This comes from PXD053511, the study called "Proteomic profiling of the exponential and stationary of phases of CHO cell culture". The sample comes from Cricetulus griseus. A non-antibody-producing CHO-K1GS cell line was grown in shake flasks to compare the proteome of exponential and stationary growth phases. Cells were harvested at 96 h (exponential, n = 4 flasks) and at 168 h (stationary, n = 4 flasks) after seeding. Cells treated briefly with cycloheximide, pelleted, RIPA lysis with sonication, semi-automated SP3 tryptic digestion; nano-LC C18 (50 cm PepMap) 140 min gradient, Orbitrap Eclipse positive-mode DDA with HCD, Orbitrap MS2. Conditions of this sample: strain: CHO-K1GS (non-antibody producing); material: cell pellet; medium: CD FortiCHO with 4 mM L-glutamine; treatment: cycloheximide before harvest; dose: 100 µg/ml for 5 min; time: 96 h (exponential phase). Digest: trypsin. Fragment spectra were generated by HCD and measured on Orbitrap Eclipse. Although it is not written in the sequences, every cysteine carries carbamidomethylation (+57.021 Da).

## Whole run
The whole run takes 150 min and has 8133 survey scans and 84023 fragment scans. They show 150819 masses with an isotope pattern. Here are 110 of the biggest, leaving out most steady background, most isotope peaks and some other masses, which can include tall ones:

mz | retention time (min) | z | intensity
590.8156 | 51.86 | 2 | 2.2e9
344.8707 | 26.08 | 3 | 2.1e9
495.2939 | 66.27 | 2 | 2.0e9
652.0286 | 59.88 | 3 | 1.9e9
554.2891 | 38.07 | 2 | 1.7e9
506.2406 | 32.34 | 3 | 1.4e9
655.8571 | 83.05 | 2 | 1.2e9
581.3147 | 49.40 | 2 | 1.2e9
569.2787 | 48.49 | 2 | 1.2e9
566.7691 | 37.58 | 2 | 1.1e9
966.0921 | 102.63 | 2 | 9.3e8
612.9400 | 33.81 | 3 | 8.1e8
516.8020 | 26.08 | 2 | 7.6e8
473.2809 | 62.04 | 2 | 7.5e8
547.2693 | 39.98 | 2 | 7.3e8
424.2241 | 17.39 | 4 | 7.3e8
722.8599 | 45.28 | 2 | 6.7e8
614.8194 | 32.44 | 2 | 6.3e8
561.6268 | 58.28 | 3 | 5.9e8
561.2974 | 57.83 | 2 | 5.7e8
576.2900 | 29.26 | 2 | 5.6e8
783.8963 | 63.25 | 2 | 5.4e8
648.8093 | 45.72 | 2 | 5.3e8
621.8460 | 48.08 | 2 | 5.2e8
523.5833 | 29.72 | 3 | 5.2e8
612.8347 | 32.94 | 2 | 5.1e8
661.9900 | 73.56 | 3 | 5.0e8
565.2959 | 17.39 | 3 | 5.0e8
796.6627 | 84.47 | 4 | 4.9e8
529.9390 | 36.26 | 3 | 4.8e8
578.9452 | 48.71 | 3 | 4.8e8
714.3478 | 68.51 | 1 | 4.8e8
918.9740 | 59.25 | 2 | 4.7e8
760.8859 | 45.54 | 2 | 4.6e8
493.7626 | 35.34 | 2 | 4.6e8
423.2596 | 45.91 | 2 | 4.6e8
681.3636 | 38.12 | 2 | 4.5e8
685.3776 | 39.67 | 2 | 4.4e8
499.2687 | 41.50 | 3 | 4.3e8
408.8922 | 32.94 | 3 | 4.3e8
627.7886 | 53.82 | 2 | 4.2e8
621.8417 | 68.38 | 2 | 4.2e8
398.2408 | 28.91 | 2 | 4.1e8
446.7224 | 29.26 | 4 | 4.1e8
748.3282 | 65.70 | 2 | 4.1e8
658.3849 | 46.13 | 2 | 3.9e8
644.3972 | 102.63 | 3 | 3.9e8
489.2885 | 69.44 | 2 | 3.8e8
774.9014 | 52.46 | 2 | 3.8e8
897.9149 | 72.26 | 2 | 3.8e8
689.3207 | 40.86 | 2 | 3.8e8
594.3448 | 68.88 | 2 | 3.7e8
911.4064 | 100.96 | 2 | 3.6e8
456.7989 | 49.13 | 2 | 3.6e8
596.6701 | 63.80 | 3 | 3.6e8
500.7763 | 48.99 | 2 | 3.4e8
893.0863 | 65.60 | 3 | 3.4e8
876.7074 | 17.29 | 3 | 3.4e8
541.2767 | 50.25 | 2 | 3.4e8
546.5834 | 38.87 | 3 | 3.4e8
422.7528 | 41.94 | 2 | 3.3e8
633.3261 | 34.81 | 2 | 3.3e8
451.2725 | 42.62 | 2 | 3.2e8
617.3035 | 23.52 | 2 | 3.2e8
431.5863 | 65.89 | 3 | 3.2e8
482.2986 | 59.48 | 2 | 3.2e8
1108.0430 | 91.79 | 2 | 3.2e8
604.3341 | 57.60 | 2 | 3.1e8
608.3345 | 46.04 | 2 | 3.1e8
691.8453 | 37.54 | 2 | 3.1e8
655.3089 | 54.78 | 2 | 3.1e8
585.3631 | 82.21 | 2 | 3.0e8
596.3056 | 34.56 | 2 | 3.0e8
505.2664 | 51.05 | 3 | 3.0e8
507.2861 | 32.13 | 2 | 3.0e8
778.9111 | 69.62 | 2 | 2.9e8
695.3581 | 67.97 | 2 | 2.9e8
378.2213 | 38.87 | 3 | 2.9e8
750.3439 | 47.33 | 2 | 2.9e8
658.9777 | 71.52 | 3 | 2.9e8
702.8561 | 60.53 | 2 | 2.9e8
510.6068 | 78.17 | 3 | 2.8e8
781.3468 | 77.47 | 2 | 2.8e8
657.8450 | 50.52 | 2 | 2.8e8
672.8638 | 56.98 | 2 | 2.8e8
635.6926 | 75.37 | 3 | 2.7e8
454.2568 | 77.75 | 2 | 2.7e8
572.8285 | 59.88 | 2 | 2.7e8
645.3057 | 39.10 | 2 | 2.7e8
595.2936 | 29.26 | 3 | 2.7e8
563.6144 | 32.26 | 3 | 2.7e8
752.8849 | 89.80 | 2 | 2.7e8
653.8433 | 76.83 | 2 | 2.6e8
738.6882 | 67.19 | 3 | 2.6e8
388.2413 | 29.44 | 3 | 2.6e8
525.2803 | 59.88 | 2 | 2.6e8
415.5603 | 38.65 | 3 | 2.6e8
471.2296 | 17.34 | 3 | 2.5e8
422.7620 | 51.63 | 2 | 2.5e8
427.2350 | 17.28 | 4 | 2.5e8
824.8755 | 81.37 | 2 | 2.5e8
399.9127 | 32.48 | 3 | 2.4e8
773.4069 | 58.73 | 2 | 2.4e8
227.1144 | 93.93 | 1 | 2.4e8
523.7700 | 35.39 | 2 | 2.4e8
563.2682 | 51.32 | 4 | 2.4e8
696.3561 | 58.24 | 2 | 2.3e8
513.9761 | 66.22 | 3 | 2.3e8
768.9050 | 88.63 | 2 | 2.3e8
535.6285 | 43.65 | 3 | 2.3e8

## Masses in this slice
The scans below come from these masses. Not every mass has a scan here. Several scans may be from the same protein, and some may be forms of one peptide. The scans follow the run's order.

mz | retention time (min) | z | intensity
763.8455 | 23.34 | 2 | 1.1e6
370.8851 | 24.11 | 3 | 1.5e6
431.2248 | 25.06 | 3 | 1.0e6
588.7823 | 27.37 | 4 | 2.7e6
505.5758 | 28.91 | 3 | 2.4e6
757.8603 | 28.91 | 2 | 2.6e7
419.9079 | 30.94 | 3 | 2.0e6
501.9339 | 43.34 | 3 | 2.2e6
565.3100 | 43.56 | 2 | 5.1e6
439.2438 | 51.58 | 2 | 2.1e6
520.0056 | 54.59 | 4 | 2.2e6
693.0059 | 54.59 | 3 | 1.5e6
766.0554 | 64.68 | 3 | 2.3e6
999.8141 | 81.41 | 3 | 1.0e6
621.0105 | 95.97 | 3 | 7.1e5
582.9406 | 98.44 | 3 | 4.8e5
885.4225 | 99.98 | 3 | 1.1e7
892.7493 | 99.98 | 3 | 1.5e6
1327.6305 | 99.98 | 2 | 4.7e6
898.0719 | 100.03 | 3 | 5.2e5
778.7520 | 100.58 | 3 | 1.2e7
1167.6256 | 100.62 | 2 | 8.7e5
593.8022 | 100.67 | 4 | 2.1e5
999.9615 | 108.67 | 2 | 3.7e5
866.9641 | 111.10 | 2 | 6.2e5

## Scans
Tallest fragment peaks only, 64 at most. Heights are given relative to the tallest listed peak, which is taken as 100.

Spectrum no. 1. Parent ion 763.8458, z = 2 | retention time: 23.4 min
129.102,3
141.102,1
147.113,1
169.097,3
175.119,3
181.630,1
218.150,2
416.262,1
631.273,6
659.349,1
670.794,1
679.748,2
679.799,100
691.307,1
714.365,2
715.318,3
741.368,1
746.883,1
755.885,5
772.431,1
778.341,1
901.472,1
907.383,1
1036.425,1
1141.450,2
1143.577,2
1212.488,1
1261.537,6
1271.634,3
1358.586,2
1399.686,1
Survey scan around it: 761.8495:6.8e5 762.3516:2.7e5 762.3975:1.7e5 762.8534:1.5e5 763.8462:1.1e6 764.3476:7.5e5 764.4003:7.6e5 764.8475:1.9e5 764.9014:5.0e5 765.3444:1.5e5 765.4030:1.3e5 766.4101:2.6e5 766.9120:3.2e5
First choice: PAPPQEESPCSEAK (99%)
Protein: MAP7 domain-containing protein 1 isoform X2 (Map7d1, A0A9J7FCK6)
Annotation:
* 129.102 = y1-H2O
* 141.102 = a2
* 147.113 = y1
* 169.097 = b2
* 218.150 = y2
* 631.273 = y11++
* 670.794 = y12-H2O++
* 679.799 = y12++
* 691.307 = y6
* 715.318 = y13++
* 778.341 = y7
* 907.383 = y8
* 1036.425 = y9
* 1261.537 = y11
* 1358.586 = y12

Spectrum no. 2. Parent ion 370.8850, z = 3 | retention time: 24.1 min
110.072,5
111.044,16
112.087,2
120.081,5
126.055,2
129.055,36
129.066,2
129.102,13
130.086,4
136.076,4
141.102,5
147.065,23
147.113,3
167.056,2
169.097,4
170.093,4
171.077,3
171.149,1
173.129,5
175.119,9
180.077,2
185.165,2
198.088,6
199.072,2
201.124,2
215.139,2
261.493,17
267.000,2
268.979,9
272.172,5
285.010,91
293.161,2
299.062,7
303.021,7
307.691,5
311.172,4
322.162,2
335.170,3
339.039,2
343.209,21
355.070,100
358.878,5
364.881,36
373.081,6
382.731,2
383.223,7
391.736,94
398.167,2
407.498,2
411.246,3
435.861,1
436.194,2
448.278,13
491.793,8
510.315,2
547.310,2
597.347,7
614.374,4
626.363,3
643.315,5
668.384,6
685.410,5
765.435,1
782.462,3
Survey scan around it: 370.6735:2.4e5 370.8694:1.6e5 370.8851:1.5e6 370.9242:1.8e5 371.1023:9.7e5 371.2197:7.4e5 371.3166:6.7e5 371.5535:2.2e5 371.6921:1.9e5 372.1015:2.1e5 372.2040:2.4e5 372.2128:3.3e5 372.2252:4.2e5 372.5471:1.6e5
First choice: QSLPASVRPR (99%)
Protein: MAP7 domain-containing protein 1 isoform X2 (Map7d1, A0A9J7FCK6)
Annotation:
* 112.087 = immonium R-NH3
* 175.119 = y1
* 198.088 = b2-H2O
* 199.072 = b2-NH3
* 261.493 = y7+++
* 272.172 = y2
* 307.691 = y5++
* 311.172 = b3-H2O
* 343.209 = y6++
* 364.881 = precursor-H2O+++
* 382.731 = y7-H2O++
* 383.223 = y7-NH3++
* 391.736 = y7++
* 411.246 = y3-NH3
* 448.278 = y8++
* 491.793 = y9++
* 510.315 = y4-NH3
* 597.347 = y5-NH3
* 614.374 = y5
* 668.384 = y6-NH3
* 685.410 = y6
* 765.435 = y7-NH3
* 782.462 = y7

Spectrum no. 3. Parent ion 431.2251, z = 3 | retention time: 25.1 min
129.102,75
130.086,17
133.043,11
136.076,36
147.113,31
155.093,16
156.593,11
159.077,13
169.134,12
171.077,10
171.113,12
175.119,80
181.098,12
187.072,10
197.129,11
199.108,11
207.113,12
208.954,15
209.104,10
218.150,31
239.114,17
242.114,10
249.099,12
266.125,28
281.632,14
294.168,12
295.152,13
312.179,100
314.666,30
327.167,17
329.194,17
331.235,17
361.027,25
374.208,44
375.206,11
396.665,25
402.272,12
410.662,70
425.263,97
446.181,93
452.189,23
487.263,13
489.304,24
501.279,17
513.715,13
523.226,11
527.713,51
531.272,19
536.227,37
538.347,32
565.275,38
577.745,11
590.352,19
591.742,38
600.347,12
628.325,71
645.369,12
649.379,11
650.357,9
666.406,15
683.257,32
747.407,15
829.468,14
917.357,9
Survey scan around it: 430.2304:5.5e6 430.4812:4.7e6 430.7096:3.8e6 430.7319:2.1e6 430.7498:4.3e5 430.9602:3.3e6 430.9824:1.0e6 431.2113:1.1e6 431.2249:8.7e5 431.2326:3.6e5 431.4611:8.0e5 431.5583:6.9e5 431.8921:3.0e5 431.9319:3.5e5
First choice: THPSAAVPVCPR (90%)
Protein: MAP7 domain-containing protein 1 isoform X2 (Map7d1, A0A9J7FCK6)
Annotation:
* 133.043 = immonium C(cam)
* 175.119 = y1
* 239.114 = b2
* 314.666 = y5++
* 531.272 = y4
* 565.275 = b6
* 628.325 = y5
Another precursor seems to contribute: HQADACHAYQIIHR (4+), giving b2 266.125, y2 312.179, y3 425.263, b4 452.189, b5 523.226, y4 538.347, y5 666.406, b6 683.257, y6 829.468

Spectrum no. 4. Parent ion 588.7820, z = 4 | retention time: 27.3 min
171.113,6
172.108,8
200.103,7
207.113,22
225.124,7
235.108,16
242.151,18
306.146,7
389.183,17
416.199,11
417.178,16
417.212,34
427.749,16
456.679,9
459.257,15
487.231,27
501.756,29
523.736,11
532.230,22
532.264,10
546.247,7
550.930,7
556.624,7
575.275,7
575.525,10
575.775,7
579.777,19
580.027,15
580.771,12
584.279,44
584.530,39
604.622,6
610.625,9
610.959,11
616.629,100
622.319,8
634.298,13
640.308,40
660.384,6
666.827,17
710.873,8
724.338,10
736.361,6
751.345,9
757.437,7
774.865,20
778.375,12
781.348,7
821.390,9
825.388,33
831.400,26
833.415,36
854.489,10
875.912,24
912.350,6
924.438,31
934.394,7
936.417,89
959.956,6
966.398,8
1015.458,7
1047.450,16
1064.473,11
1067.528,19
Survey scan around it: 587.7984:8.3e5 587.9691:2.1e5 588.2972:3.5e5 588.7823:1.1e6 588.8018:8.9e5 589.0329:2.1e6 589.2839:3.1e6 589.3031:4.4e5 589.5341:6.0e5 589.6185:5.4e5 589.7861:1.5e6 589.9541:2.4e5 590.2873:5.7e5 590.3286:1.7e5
First choice: QAAYAPTTTDHQPHPNYPSQK (99%)
Protein: Protein kinase C-binding protein 1 isoform X1 (Zmynd8, A0A9J7GD89)
Annotation:
* 172.108 = a2
* 200.103 = b2
* 207.113 = int AY-CO
* 235.108 = int AY
* 306.146 = int AAY
* 417.178 = b4-NH3
* 417.212 = y7++
* 459.257 = y4
* 487.231 = b5-H2O
* 584.279 = y15+++
* 584.530 = precursor-NH3++++
* 616.629 = y16+++
* 622.319 = y5
* 640.308 = y17+++
* 666.827 = y11++
* 724.338 = y12++
* 736.361 = y6
* 751.345 = b14-H2O++
* 774.865 = y13++
* 825.388 = y14++
* 833.415 = y7
* 875.912 = y15++
* 924.438 = y16++
* 959.956 = y17++
* 1067.528 = y9

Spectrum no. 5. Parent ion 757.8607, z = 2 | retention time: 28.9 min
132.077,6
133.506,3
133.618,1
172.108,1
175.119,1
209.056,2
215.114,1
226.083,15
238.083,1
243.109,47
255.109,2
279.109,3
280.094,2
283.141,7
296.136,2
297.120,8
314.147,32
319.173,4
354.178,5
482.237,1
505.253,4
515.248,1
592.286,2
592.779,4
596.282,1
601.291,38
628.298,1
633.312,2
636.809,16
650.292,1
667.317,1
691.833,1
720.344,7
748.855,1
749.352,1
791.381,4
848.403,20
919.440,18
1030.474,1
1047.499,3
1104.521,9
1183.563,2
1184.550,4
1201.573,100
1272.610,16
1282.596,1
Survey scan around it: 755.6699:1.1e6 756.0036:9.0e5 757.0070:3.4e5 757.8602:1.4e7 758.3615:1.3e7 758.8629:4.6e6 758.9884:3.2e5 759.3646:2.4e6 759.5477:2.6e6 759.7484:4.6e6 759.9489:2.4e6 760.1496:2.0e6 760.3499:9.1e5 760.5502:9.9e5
First choice: NQAPGQAGASQWGSR (99%)
Protein: DAZ-associated protein 1 (Dazap1, A0A9J7JTH2)
Annotation:
* 175.119 = y1
* 215.114 = a2
* 226.083 = b2-NH3
* 243.109 = b2
* 283.141 = int PGQ
* 296.136 = b3-H2O
* 297.120 = b3-NH3
* 314.147 = b3
* 319.173 = y3
* 354.178 = int QAPG
* 482.237 = int PGQAGA
* 505.253 = y4
* 515.248 = y10-H2O++
* 592.286 = y12-H2O++
* 592.779 = y12-NH3++
* 596.282 = b6
* 601.291 = y12++
* 628.298 = y13-NH3++
* 633.312 = y5
* 636.809 = y13++
* 650.292 = b7-NH3
* 667.317 = b7
* 691.833 = y14-H2O++
* 720.344 = y6
* 748.855 = precursor-H2O++
* 749.352 = precursor-NH3++
* 791.381 = y7
* 848.403 = y8
* 919.440 = y9
* 1030.474 = y10-NH3
* 1047.499 = y10
* 1104.521 = y11
* 1183.563 = y12-H2O
* 1184.550 = y12-NH3
* 1201.573 = y12
* 1272.610 = y13

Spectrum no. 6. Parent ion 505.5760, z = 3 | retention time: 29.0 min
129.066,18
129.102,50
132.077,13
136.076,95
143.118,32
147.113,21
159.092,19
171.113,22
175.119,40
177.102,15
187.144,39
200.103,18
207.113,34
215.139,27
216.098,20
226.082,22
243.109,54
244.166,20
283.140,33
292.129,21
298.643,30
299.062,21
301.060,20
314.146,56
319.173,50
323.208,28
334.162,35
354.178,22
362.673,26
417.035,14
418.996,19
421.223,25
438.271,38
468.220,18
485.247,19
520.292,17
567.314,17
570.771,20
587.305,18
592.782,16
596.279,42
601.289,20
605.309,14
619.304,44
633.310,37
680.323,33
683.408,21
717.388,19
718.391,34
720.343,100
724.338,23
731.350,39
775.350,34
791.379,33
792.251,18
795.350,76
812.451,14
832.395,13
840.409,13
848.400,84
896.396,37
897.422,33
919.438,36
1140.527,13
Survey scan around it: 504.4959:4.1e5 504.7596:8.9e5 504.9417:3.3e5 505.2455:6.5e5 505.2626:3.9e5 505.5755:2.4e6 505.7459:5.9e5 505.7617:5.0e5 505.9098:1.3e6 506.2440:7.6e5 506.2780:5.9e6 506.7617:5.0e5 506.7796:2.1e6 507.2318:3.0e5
The same neutral mass as scan 5, at another charge and at about the same time. Recurring here: that scan's y1, y3, y5, y6, y7, y8, y9 and y12++.
First choice: NQAPGQAGASQWGSR (99%)
Protein: DAZ-associated protein 1 (Dazap1, A0A9J7JTH2)
Annotation:
* 159.092 = immonium W
* 175.119 = y1
* 200.103 = int AGA
* 216.098 = int GAS
* 226.082 = b2-NH3
* 243.109 = b2
* 283.140 = int PGQ
* 314.146 = b3
* 319.173 = y3
* 354.178 = int QAPG
* 468.220 = b5
* 592.782 = y12-NH3++
* 596.279 = b6
* 601.289 = y12++
* 633.310 = y5
* 720.343 = y6
* 724.338 = b8
* 791.379 = y7
* 848.400 = y8
* 919.438 = y9

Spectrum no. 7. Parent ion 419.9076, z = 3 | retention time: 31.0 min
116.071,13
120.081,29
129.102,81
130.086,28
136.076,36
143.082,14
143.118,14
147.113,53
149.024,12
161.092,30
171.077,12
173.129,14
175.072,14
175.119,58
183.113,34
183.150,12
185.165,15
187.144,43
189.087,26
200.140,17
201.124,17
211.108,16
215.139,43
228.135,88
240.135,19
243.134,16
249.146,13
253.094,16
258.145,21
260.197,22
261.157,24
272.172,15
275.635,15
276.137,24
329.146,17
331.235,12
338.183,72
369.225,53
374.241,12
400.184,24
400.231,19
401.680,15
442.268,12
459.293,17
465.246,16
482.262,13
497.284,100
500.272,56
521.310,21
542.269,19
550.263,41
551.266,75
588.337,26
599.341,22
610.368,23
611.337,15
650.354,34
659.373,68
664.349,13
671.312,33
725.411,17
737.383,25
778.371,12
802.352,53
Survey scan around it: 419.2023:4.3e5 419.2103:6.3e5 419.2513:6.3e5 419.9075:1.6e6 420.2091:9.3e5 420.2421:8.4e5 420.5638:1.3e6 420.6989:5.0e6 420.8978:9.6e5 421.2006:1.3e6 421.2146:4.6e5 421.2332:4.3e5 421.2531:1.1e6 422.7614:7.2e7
First choice: KEELVAEQAIK (50%); or KEELVAEQALK (50%)
The I/L forms fit the peaks equally well.
Protein: eIF5-mimic protein 1 (Bzw2, A0A3L7HHZ8)
Annotation under the best match:
* 129.102 = y1-H2O
* 130.086 = y1-NH3
* 147.113 = y1
* 240.135 = b2-H2O
* 258.145 = b2
* 260.197 = y2
* 329.146 = int AEQ
* 331.235 = y3
* 400.184 = int AEQA
* 442.268 = y4-NH3
* 459.293 = y4
* 482.262 = b4-H2O
* 500.272 = b4
* 588.337 = y5
* 599.341 = b5
* 659.373 = y6

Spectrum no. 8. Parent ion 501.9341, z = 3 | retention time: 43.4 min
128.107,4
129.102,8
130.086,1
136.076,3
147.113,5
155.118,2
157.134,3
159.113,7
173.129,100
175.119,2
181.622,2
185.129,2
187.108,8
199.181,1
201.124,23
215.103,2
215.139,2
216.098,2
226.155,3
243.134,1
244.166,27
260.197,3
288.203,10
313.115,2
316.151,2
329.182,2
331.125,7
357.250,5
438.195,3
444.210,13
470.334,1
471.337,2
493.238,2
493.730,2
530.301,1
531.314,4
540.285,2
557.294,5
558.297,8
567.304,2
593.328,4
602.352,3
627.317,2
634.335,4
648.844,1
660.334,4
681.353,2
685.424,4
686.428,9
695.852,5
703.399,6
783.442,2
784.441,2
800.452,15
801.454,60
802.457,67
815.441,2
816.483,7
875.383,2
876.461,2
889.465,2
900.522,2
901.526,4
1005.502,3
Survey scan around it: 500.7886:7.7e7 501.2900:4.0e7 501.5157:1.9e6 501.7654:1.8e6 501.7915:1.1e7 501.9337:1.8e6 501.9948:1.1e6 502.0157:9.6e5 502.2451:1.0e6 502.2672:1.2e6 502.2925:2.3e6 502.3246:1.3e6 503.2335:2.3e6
First choice: LAGEKEELMSQIR (90%)
Protein: Leucine-rich repeat flightless-interacting protein 2 (Lrrfip2, A0A9J7GVX0)
Annotation:
* 157.134 = a2
* 175.119 = y1
* 185.129 = b2
* 288.203 = y2
* 558.297 = y9-H2O++
* 567.304 = y9++
* 634.335 = y5
* 660.334 = y11++
* 695.852 = y12++
* 876.461 = y7
* 1005.502 = y8
Another precursor seems to contribute: TVDSQLLPK (2+), giving y1 147.113, b2 201.124, y2 244.166, b3 316.151, y3 357.250, y4 470.334, y6 685.424, y7 800.452

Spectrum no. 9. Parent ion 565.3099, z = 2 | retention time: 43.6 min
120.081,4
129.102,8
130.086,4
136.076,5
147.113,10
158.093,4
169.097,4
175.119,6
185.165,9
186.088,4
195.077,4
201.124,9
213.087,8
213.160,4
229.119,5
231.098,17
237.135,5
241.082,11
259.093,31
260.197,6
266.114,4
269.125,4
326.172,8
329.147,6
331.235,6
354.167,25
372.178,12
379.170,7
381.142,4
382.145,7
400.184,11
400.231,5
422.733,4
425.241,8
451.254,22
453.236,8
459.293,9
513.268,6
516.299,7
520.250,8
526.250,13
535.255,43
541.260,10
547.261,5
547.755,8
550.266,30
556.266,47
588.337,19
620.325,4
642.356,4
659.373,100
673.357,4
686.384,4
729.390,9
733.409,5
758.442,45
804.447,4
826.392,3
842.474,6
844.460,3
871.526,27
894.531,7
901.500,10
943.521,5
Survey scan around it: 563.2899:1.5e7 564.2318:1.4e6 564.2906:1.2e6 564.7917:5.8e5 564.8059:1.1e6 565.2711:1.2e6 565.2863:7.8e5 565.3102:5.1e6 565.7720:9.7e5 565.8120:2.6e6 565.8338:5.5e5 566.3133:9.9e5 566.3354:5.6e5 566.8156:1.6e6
First choice: EELVAEQAIK (50%); or EELVAEQALK (50%)
The I/L forms fit the peaks equally well.
Protein: eIF5-mimic protein 1 (Bzw2, A0A3L7HHZ8)
Annotation under the best match:
* 129.102 = y1-H2O
* 130.086 = y1-NH3
* 147.113 = y1
* 185.165 = int LV-CO
* 213.160 = int LV
* 231.098 = a2
* 241.082 = b2-H2O
* 259.093 = b2
* 260.197 = y2
* 329.147 = int AEQ
* 331.235 = y3
* 354.167 = b3-H2O
* 372.178 = b3
* 400.184 = int AEQA
* 453.236 = b4-H2O
* 459.293 = y4
* 588.337 = y5
* 659.373 = y6
* 758.442 = y7
* 871.526 = y8

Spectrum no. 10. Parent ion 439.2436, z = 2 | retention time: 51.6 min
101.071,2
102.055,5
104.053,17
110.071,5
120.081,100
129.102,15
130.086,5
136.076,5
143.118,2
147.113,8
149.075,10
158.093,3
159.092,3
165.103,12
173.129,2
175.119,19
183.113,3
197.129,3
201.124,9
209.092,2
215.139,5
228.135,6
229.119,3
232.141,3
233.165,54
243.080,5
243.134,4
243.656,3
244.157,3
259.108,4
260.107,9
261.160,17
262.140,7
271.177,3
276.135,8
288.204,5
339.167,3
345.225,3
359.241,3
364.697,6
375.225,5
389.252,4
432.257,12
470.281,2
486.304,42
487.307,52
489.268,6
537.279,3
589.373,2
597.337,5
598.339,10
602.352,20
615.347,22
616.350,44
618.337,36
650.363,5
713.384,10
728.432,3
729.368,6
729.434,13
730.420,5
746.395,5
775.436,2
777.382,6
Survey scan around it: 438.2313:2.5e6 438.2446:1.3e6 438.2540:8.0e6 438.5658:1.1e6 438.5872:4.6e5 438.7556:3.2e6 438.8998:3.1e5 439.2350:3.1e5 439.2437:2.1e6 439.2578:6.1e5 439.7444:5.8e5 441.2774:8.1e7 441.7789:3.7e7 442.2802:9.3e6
First choice: FQLNLDK (99%)
Protein: Protein kinase C-binding protein 1 isoform X1 (Zmynd8, A0A9J7GD89)
Annotation:
* 101.071 = immonium Q
* 120.081 = immonium F
* 129.102 = y1-H2O
* 130.086 = y1-NH3
* 147.113 = y1
* 259.108 = b2-NH3
* 262.140 = y2
* 276.135 = b2
* 375.225 = y3
* 489.268 = y4
* 598.339 = b5-H2O
* 602.352 = y5
* 616.350 = b5
* 713.384 = y6-NH3
Another precursor seems to contribute: FLEPTLR (2+), giving y1 175.119, b2 261.160, y2 288.204, y3 389.252, y4 486.304, y5 615.347, y6 728.432

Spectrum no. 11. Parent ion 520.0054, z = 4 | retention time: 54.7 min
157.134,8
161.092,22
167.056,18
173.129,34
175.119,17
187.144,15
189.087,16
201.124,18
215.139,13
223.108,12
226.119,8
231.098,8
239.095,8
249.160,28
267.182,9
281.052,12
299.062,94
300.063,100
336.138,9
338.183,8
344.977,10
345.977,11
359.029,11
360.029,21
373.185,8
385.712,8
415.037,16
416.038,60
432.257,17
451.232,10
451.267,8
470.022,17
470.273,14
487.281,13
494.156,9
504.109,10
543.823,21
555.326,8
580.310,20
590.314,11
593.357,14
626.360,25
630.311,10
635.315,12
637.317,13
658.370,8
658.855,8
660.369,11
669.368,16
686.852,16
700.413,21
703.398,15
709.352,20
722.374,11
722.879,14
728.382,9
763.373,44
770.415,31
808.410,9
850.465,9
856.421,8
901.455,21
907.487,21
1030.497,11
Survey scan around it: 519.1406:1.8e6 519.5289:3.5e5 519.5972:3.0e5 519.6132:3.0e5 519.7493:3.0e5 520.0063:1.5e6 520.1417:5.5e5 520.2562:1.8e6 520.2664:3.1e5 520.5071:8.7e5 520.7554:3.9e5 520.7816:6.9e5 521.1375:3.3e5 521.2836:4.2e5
First choice: TSLDKIEEMEMTNSHLAK (90%)
Protein: Leucine-rich repeat flightless-interacting protein 2 (Lrrfip2, A0A9J7GVX0)
Annotation:
* 161.092 = a2
* 189.087 = b2
* 201.124 = y2-NH3
* 385.712 = y7++
* 451.232 = y8++
* 451.267 = y4-NH3
* 555.326 = y5
* 630.311 = y16+++
* 669.368 = y6
* 770.415 = y7
* 901.455 = y8
* 1030.497 = y9

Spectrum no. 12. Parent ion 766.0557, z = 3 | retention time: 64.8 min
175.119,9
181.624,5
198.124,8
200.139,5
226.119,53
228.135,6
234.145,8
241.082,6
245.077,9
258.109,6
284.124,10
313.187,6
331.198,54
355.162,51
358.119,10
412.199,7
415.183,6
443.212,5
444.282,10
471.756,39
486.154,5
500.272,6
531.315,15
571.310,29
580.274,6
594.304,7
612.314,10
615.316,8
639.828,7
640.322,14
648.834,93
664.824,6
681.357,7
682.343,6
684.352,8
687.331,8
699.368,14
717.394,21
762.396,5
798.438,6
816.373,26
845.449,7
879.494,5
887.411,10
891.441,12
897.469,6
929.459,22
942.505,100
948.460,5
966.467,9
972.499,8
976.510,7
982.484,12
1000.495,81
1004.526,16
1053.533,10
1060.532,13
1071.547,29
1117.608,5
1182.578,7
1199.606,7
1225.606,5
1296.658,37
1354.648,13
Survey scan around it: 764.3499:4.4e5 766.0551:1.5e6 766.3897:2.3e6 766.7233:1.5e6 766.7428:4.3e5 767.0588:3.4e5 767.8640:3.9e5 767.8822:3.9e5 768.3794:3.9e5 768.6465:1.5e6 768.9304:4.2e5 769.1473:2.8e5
First choice: DSVQKEELAPQEPQWSLPSK (99%)
Protein: MAP7 domain-containing protein 1 isoform X2 (Map7d1, A0A9J7FCK6)
Annotation:
* 198.124 = int PQ-CO
* 200.139 = int VQ-CO
* 226.119 = int PQ
* 228.135 = int VQ
* 234.145 = y2
* 258.109 = int QE
* 284.124 = b3-H2O
* 313.187 = y3-H2O
* 331.198 = y3
* 355.162 = int PQE
* 412.199 = int PQW
* 443.212 = int EELA
* 444.282 = y4
* 471.756 = y8++
* 500.272 = int KEEL
* 531.315 = y5
* 580.274 = int PQEPQ
* 612.314 = int PQWSL
* 639.828 = y11-H2O++
* 640.322 = y11-NH3++
* 648.834 = y11++
* 684.352 = y12++
* 687.331 = b6
* 717.394 = y6
* 816.373 = b7
* 845.449 = y7
* 929.459 = b8
* 942.505 = y8
* 972.499 = a9
* 982.484 = b9-H2O
* 1000.495 = b9
* 1053.533 = y9-H2O
* 1071.547 = y9
* 1182.578 = y10-NH3
* 1199.606 = y10
* 1225.606 = b11
* 1296.658 = y11
* 1354.648 = b12

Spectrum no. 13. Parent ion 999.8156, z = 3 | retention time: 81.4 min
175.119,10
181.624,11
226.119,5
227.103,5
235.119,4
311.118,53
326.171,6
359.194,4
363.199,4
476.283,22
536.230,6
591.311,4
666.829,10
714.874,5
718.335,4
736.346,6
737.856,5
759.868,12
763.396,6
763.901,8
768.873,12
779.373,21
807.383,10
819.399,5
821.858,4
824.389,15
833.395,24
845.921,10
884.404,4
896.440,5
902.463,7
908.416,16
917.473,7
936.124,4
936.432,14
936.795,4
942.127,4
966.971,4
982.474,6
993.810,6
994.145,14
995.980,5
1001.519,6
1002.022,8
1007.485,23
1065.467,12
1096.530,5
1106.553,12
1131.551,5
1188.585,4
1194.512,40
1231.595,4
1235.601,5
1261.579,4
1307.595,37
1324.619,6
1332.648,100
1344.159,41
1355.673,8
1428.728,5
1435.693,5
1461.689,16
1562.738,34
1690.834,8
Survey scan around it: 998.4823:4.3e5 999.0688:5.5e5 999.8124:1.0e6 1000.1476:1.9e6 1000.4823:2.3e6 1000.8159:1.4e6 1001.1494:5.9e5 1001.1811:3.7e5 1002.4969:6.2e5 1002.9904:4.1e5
First choice: [+42.0106]-MHPQSLAEEEIKTEPEVVEGMDISTR (99%)
Protein: Protein kinase C-binding protein 1 isoform X1 (Zmynd8, A0A9J7GD89)
Annotation:
* 175.119 = y1
* 226.119 = int PQ
* 227.103 = int EP
* 235.119 = int HP
* 311.118 = b2
* 326.171 = int PEV
* 359.194 = int KTE
* 363.199 = y3
* 476.283 = y4
* 536.230 = b4
* 591.311 = y5
* 666.829 = y12++
* 736.346 = b6
* 759.868 = b13-H2O++
* 768.873 = b13++
* 779.373 = y7
* 807.383 = b7
* 824.389 = b14-H2O++
* 833.395 = b14++
* 845.921 = y15++
* 896.440 = y24+++
* 902.463 = y16++
* 908.416 = y8
* 936.432 = b8
* 942.127 = y25+++
* 993.810 = precursor-H2O+++
* 994.145 = precursor-NH3+++
* 995.980 = b17++
* 1007.485 = y9
* 1065.467 = b9
* 1106.553 = y10
* 1131.551 = y20++
* 1194.512 = b10
* 1231.595 = y22++
* 1235.601 = y11
* 1261.579 = b22++
* 1307.595 = b11
* 1332.648 = y12
* 1344.159 = y24++
* 1435.693 = b12
* 1461.689 = y13
* 1562.738 = y14
* 1690.834 = y15

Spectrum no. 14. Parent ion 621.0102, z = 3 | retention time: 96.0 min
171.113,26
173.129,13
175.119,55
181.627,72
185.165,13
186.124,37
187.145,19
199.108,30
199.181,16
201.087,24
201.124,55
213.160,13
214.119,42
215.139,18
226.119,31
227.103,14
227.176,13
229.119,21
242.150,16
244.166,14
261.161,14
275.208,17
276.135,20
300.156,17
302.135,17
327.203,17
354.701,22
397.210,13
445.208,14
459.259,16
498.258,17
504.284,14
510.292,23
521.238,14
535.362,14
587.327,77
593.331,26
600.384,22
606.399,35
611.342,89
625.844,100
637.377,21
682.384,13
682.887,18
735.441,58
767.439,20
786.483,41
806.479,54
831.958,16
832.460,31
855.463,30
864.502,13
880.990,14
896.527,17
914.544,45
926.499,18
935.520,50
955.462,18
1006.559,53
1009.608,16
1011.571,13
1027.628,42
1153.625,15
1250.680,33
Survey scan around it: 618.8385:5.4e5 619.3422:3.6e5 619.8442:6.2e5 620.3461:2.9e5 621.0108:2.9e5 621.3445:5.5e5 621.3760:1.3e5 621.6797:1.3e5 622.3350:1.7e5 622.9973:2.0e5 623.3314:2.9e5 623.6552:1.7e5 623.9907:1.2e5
First choice: TPEGLLPFAEAEAFLKK (99%)
Protein: MAP7 domain-containing protein 1 isoform X2 (Map7d1, A0A9J7FCK6)
Annotation:
* 171.113 = a2
* 199.108 = b2
* 199.181 = int LL-CO
* 201.087 = int AE
* 227.103 = int PE
* 227.176 = int LL
* 261.161 = int FL
* 275.208 = y2
* 300.156 = a3
* 397.210 = int PEGL
* 445.208 = int PFAE
* 459.259 = y8-H2O++
* 498.258 = b5
* 510.292 = int PEGLL
* 535.362 = y4
* 587.327 = y16+++
* 593.331 = b6-H2O
* 606.399 = y5
* 611.342 = b6
* 625.844 = y11++
* 682.384 = y12++
* 682.887 = y12++ iso1
* 735.441 = y6
* 767.439 = y14++
* 806.479 = y7
* 831.958 = y15++
* 832.460 = y15++ iso1
* 855.463 = b8
* 926.499 = b9
* 935.520 = y8
* 1006.559 = y9
* 1153.625 = y10
* 1250.680 = y11

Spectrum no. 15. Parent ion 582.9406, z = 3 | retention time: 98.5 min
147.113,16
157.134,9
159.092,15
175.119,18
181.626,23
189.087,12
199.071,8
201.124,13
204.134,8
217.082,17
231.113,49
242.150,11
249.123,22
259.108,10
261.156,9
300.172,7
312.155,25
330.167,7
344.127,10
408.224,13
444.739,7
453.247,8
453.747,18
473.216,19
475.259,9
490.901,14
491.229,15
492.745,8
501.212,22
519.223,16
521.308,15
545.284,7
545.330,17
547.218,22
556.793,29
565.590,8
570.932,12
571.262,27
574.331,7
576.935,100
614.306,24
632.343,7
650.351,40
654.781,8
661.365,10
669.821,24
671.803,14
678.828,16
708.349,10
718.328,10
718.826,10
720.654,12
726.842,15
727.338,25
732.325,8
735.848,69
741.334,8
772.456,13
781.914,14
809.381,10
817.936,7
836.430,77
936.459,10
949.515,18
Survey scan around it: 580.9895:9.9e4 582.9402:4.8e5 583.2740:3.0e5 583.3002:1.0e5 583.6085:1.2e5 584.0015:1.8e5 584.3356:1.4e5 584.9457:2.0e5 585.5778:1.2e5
First choice: no confident match

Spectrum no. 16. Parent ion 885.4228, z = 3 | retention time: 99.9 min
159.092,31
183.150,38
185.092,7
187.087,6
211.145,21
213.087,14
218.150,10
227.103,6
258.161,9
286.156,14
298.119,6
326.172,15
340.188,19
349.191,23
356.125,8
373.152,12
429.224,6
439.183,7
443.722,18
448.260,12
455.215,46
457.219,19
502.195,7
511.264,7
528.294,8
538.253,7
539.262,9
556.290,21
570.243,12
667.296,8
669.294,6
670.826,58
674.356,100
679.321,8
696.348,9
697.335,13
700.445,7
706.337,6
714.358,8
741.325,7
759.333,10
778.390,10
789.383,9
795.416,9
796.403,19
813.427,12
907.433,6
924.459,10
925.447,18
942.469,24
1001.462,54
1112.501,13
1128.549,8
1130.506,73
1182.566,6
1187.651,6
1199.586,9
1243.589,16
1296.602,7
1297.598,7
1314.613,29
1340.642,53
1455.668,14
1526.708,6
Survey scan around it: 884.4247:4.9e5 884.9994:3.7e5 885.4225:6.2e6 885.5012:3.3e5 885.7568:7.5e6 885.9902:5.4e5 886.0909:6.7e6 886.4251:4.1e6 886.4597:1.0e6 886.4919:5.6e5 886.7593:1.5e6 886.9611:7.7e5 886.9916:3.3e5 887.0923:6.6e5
First choice: VWGNVGTVEWADPIEDPDPEVMAK (99%)
Protein: Heterogeneous nuclear ribonucleoprotein Q (H671_4g13231, A0A061I130)
Annotation:
* 159.092 = immonium W
* 183.150 = int PI-CO
* 185.092 = int DP-CO
* 211.145 = int PI
* 213.087 = int DP
* 218.150 = y2
* 227.103 = int PE
* 258.161 = a2
* 286.156 = b2
* 326.172 = int DPI
* 340.188 = int PIE
* 349.191 = y3
* 373.152 = int WAD
* 429.224 = a4
* 439.183 = int PDPE
* 443.722 = y8++
* 448.260 = y4
* 455.215 = int DPIE
* 457.219 = b4
* 502.195 = int EWAD
* 528.294 = a5
* 538.253 = int PDPEV
* 539.262 = b5-NH3
* 556.290 = b5
* 667.296 = int PIEDPD
* 669.294 = int PDPEVM
* 670.826 = y12++
* 674.356 = y6
* 696.348 = b7-H2O
* 697.335 = b7-NH3
* 714.358 = b7
* 789.383 = y7
* 795.416 = b8-H2O
* 796.403 = b8-NH3
* 813.427 = b8
* 924.459 = b9-H2O
* 925.447 = b9-NH3
* 942.469 = b9
* 1001.462 = y9
* 1112.501 = y10-H2O
* 1128.549 = b10
* 1130.506 = y10
* 1182.566 = b11-NH3
* 1199.586 = b11
* 1243.589 = y11
* 1296.602 = b12-H2O
* 1297.598 = b12-NH3
* 1314.613 = b12
* 1340.642 = y12
* 1455.668 = y13
* 1526.708 = y14

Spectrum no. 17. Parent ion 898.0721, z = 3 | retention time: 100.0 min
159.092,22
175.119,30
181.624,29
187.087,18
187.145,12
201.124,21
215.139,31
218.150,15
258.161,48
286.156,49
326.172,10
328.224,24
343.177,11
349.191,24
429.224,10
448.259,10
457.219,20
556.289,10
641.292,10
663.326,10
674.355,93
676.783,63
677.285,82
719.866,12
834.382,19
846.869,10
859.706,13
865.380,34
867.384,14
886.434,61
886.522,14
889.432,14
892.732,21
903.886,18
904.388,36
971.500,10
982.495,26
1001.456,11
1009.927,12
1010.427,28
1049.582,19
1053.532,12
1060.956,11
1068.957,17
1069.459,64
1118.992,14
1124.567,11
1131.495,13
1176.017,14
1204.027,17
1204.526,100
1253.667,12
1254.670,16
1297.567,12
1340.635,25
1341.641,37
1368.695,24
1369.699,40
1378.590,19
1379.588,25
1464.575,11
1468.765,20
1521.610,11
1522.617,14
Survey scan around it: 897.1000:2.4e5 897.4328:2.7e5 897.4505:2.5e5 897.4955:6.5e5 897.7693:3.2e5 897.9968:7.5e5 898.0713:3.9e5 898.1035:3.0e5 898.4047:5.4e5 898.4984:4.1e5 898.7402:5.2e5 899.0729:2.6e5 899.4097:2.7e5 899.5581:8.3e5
First choice: VWGNVGTVEWADPIEDPDPEVMAK, carrying a calcium ion in place of two protons (+37.947 Da) at an undetermined site (40%); or something unlisted (60%)
Protein: Heterogeneous nuclear ribonucleoprotein Q (H671_4g13231, A0A061I130), if the peptide is right
Annotation:
* 159.092 = immonium W
* 201.124 = y2-NH3
* 218.150 = y2
* 258.161 = a2
* 286.156 = b2
* 326.172 = int PEV
* 343.177 = b3
* 349.191 = y3
* 429.224 = a4
* 448.259 = y4
* 457.219 = b4
* 556.289 = b5
* 674.355 = y6
* 886.434 = y8
* 1001.456 = y9
* 1068.957 = y19++
* 1204.027 = y22++
* 1340.635 = y12
* 1341.641 = y12 iso1

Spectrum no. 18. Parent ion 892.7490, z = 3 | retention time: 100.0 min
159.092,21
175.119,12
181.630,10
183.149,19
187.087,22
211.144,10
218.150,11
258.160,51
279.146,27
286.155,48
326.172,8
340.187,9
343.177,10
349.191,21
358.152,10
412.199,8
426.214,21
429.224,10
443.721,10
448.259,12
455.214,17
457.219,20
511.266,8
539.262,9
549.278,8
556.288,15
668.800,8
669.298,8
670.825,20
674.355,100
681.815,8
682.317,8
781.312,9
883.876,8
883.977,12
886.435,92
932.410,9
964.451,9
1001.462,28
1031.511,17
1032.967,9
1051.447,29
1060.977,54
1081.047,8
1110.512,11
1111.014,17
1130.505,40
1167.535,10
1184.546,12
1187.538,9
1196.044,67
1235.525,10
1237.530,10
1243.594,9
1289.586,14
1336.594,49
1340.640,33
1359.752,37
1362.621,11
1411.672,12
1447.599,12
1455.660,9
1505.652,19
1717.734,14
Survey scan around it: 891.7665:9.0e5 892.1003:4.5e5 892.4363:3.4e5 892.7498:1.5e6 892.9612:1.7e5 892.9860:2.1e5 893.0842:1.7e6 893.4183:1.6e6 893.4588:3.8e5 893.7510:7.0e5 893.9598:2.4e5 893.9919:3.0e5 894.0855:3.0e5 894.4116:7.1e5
Compared with scan 16, the neutral mass is about 21.98 Da heavier. Shared peaks include that scan's y6, y8++, y9, y10, y11, y12, y12++ and y13. Moved by the same mass: scan 16's b9 to 964.451, b12 to 1336.594.
First choice: VWGNVGTVEWADPIEDPDPEVMAK with a sodium ion in place of a proton (+21.982 Da); the site is not settled (90%)
Protein: Heterogeneous nuclear ribonucleoprotein Q (H671_4g13231, A0A061I130)
Annotation:
* 159.092 = immonium W
* 183.149 = int PI-CO
* 211.144 = int PI
* 218.150 = y2
* 258.160 = a2
* 286.155 = b2
* 326.172 = int DPI
* 340.187 = int PIE
* 343.177 = b3
* 349.191 = y3
* 358.152 = int WGN
* 429.224 = a4
* 443.721 = y8++
* 448.259 = y4
* 455.214 = int DPIE
* 457.219 = b4
* 539.262 = b5-NH3
* 556.288 = b5
* 670.825 = y12++
* 674.355 = y6
* 886.435 = y8
* 932.410 = y16++
* 964.451 = b9
* 1001.462 = y9
* 1060.977 = y19++
* 1110.512 = y20++
* 1111.014 = y20++ iso1
* 1130.505 = y10
* 1167.535 = y21++
* 1187.538 = y22-NH3++
* 1196.044 = y22++
* 1243.594 = y11
* 1336.594 = b12
* 1340.640 = y12
* 1455.660 = y13

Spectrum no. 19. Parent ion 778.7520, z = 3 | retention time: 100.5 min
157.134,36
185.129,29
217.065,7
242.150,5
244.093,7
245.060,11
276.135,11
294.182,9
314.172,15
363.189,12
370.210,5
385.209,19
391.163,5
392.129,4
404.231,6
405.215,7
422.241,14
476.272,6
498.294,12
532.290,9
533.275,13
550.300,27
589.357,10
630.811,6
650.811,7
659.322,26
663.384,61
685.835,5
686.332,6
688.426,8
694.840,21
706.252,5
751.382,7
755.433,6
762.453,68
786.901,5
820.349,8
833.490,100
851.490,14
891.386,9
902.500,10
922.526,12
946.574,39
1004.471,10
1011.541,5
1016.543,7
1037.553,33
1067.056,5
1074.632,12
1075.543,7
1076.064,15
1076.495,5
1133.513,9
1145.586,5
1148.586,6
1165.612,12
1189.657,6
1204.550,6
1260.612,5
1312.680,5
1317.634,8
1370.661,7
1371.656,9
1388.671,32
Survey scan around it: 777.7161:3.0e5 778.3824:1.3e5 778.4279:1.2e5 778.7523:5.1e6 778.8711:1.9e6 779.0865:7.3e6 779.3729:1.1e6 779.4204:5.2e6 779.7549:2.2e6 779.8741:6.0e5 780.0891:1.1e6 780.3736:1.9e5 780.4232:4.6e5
First choice: AIEALKEFNEDGALAVLQQFK (99%)
Protein: Heterogeneous nuclear ribonucleoprotein Q (H671_4g13231, A0A061I130)
Annotation:
* 157.134 = a2
* 185.129 = b2
* 242.150 = int LQ
* 244.093 = int NE
* 276.135 = int QF
* 294.182 = y2
* 314.172 = b3
* 370.210 = int LQQ
* 385.209 = b4
* 391.163 = int EFN
* 404.231 = y3-H2O
* 405.215 = y3-NH3
* 422.241 = y3
* 498.294 = b5
* 532.290 = y4-H2O
* 533.275 = y4-NH3
* 550.300 = y4
* 630.811 = b11++
* 650.811 = b12-NH3++
* 659.322 = b12++
* 663.384 = y5
* 685.835 = b13-H2O++
* 686.332 = b13-NH3++
* 694.840 = b13++
* 751.382 = b14++
* 755.433 = b7
* 762.453 = y6
* 786.901 = b15++
* 833.490 = y7
* 902.500 = b8
* 946.574 = y8
* 1016.543 = b9
* 1067.056 = y19-NH3++
* 1074.632 = y10
* 1145.586 = b10
* 1189.657 = y11
* 1260.612 = b11
* 1317.634 = b12
* 1370.661 = b13-H2O
* 1371.656 = b13-NH3
* 1388.671 = b13

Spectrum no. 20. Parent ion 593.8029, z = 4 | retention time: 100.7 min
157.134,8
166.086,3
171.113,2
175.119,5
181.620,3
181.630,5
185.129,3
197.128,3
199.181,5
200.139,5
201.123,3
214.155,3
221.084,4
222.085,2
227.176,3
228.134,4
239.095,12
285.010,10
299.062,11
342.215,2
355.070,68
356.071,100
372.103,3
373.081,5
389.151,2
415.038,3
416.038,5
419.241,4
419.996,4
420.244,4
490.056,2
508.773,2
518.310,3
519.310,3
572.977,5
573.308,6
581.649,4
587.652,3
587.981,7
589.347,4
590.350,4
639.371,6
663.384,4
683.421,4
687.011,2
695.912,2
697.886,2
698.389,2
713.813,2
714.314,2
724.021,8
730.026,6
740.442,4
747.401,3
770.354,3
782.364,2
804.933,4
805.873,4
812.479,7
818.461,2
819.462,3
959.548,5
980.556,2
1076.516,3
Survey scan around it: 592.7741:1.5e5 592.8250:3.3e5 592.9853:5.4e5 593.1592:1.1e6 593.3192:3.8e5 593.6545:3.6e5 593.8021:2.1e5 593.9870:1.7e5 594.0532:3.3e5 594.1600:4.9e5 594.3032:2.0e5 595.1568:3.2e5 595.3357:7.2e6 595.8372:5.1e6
First choice: AIEALKEFNEDGALAVLQQFK and a calcium ion in place of two protons (+37.947 Da), position not fixed by the fragments (35%); or something unlisted (65%)
Protein: Heterogeneous nuclear ribonucleoprotein Q (H671_4g13231, A0A061I130), if the peptide is right
Annotation:
* 157.134 = a2
* 185.129 = b2
* 508.773 = b9++
* 663.384 = y5
* 687.011 = y18+++
* 713.813 = b13++
* 714.314 = b13++ iso1
* 730.026 = y19+++
* 770.354 = b14++
* 805.873 = b15++

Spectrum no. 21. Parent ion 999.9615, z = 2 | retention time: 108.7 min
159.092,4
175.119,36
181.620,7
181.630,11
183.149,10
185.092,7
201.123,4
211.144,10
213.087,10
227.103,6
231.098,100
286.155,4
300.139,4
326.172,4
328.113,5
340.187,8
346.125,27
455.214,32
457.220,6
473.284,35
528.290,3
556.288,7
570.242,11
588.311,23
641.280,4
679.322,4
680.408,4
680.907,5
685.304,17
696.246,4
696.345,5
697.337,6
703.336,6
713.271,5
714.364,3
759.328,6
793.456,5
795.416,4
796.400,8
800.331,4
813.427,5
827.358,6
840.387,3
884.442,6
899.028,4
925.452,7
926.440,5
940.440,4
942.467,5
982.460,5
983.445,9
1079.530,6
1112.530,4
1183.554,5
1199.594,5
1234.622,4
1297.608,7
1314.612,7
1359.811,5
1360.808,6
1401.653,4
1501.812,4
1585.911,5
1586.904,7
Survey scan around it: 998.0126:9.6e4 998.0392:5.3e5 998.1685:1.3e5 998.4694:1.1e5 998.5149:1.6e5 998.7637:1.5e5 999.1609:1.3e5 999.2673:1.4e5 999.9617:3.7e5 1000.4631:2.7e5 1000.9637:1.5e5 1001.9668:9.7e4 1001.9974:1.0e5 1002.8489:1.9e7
Compared with scan 16, the neutral mass is about 655.34 Da lighter. The peaks in common include scan 16's b2, b4, b5, b7, b8, b9, b11 and b12. Shifted by that mass: that scan's y9 to 346.125 (y3 here), y12 to 685.304 (y6 here), y13 to 800.331 (y7 here).
First choice: VWGNVGTVEWADPIEDPD (99%)
Protein: Heterogeneous nuclear ribonucleoprotein Q (H671_4g13231, A0A061I130)
Annotation:
* 159.092 = immonium W
* 183.149 = int PI-CO
* 201.123 = int TV
* 211.144 = int PI
* 213.087 = y2-H2O
* 231.098 = y2
* 286.155 = b2
* 326.172 = int DPI
* 328.113 = y3-H2O
* 340.187 = int PIE
* 346.125 = y3
* 455.214 = int DPIE
* 457.220 = b4
* 528.290 = a5
* 556.288 = b5
* 570.242 = y5-H2O
* 685.304 = y6
* 696.345 = b7-H2O
* 697.337 = b7-NH3
* 714.364 = b7
* 795.416 = b8-H2O
* 796.400 = b8-NH3
* 800.331 = y7
* 813.427 = b8
* 942.467 = b9
* 1199.594 = b11
* 1314.612 = b12

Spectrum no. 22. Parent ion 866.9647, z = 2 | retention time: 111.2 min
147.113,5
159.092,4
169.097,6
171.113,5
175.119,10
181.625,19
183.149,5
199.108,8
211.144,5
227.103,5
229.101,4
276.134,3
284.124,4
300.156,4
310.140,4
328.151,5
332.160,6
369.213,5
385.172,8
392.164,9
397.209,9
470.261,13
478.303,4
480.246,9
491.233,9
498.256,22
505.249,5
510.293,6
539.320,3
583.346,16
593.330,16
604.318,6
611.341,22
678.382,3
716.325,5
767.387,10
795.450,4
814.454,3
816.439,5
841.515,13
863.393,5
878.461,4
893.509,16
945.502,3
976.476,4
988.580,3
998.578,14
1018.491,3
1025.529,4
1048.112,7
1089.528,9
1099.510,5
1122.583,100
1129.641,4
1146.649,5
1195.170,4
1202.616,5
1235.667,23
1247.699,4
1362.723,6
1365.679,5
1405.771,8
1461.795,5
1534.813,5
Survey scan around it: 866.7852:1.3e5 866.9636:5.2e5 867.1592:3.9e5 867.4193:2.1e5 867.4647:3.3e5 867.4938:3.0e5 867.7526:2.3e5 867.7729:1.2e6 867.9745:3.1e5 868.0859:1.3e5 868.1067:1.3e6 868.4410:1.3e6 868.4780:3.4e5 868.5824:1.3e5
Relative to scan 14, this peptide measures about 128.09 Da lighter. Shared peaks include that scan's b2, b5 and b6. Moved by the same mass: that scan's y2 to 147.113 (y1 here), y5 to 478.303 (y4 here), y7 to 678.382 (y6 here), y9 to 878.461 (y8 here), y10 to 1025.529 (y9 here).
First choice: TPEGLLPFAEAEAFLK (99%)
Protein: MAP7 domain-containing protein 1 isoform X2 (Map7d1, A0A9J7FCK6)
Annotation:
* 147.113 = y1
* 171.113 = a2
* 199.108 = b2
* 227.103 = int PE
* 284.124 = int PEG
* 300.156 = a3
* 310.140 = b3-H2O
* 328.151 = b3
* 385.172 = b4
* 397.209 = int PEGL
* 470.261 = a5
* 478.303 = y4
* 480.246 = b5-H2O
* 498.256 = b5
* 510.293 = int PEGLL
* 583.346 = a6
* 593.330 = b6-H2O
* 611.341 = b6
* 678.382 = y6
* 816.439 = y15++
* 878.461 = y8
* 1025.529 = y9
* 1122.583 = y10
* 1235.667 = y11
* 1405.771 = y13
* 1534.813 = y14
Another precursor seems to contribute: IPMYVPIPVKVDTGTFPITEIIR (3+), giving y1 175.119, b2 211.144, b4 505.249, b5 604.318, b7 814.454, y7 841.515, y8 988.580, y10 1146.649, y11 1247.699, y12 1362.723, y13 1461.795

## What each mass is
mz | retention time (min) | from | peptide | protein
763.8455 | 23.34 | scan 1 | PAPPQEESPCSEAK | Map7d1
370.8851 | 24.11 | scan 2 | QSLPASVRPR | Map7d1
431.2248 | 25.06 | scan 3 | THPSAAVPVCPR | Map7d1
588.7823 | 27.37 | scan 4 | QAAYAPTTTDHQPHPNYPSQK | Zmynd8
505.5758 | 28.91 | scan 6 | NQAPGQAGASQWGSR | Dazap1
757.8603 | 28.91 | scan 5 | NQAPGQAGASQWGSR | Dazap1
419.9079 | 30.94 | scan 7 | KEELVAEQAIK (I or L uncertain) | Bzw2
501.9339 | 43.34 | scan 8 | LAGEKEELMSQIR | Lrrfip2
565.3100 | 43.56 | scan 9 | EELVAEQAIK (I or L uncertain) | Bzw2
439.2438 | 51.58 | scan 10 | FQLNLDK | Zmynd8
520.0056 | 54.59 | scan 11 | TSLDKIEEMEMTNSHLAK | Lrrfip2
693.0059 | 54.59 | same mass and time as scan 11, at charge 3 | TSLDKIEEMEMTNSHLAK | Lrrfip2
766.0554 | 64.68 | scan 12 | DSVQKEELAPQEPQWSLPSK | Map7d1
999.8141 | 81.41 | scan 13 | [+42.0106]-MHPQSLAEEEIKTEPEVVEGMDISTR | Zmynd8
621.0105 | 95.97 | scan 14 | TPEGLLPFAEAEAFLKK | Map7d1
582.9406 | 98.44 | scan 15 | unknown | -
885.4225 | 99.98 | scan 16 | VWGNVGTVEWADPIEDPDPEVMAK | Heterogeneous nuclear ribonucleoprotein Q (A0A061I130)
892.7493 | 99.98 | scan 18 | VWGNVGTVEWADPIEDPDPEVMAK plus a sodium ion in place of a proton (+21.982 Da), site not determined | Heterogeneous nuclear ribonucleoprotein Q (A0A061I130)
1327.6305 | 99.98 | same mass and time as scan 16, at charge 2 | VWGNVGTVEWADPIEDPDPEVMAK | Heterogeneous nuclear ribonucleoprotein Q (A0A061I130)
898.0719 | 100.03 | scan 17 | VWGNVGTVEWADPIEDPDPEVMAK plus a calcium ion in place of two protons (+37.947 Da), site not determined (only a guess) | Heterogeneous nuclear ribonucleoprotein Q (A0A061I130), if the peptide is right
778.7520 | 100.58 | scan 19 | AIEALKEFNEDGALAVLQQFK | Heterogeneous nuclear ribonucleoprotein Q (A0A061I130)
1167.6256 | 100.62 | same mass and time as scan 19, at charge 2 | AIEALKEFNEDGALAVLQQFK | Heterogeneous nuclear ribonucleoprotein Q (A0A061I130)
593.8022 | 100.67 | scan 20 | AIEALKEFNEDGALAVLQQFK, carrying a calcium ion in place of two protons (+37.947 Da) at an undetermined site (only a guess) | Heterogeneous nuclear ribonucleoprotein Q (A0A061I130), if the peptide is right
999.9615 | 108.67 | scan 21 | VWGNVGTVEWADPIEDPD | Heterogeneous nuclear ribonucleoprotein Q (A0A061I130)
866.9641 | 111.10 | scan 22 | TPEGLLPFAEAEAFLK | Map7d1

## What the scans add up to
- Scans 1, 2, 3, 12, 14 and 22: 6 peptides of MAP7 domain-containing protein 1 isoform X2 (Map7d1, A0A9J7FCK6). These scans cover residues 81-94, 354-365, 443-452, 759-778 and 813-829 of its 841 residues.
- Scans 4, 10 and 13: 3 peptides of Protein kinase C-binding protein 1 isoform X1 (Zmynd8, A0A9J7GD89). These scans cover residues 1-26, 603-609 and 1200-1220 of its 1269 residues.
- Scans 7 and 9: 2 peptides of eIF5-mimic protein 1 (Bzw2, A0A3L7HHZ8). These scans cover residues 310-320 of its 419 residues.
- Scans 8 and 11: 2 peptides of Leucine-rich repeat flightless-interacting protein 2 (Lrrfip2, A0A9J7GVX0). These scans cover residues 522-534 and 637-654 of its 670 residues.
- Scans 16, 18, 19 and 21: 3 peptides of Heterogeneous nuclear ribonucleoprotein Q (H671_4g13231, A0A061I130). These scans cover residues 67-87 and 319-342 of its 568 residues. Scans 17 and 20 may belong here too.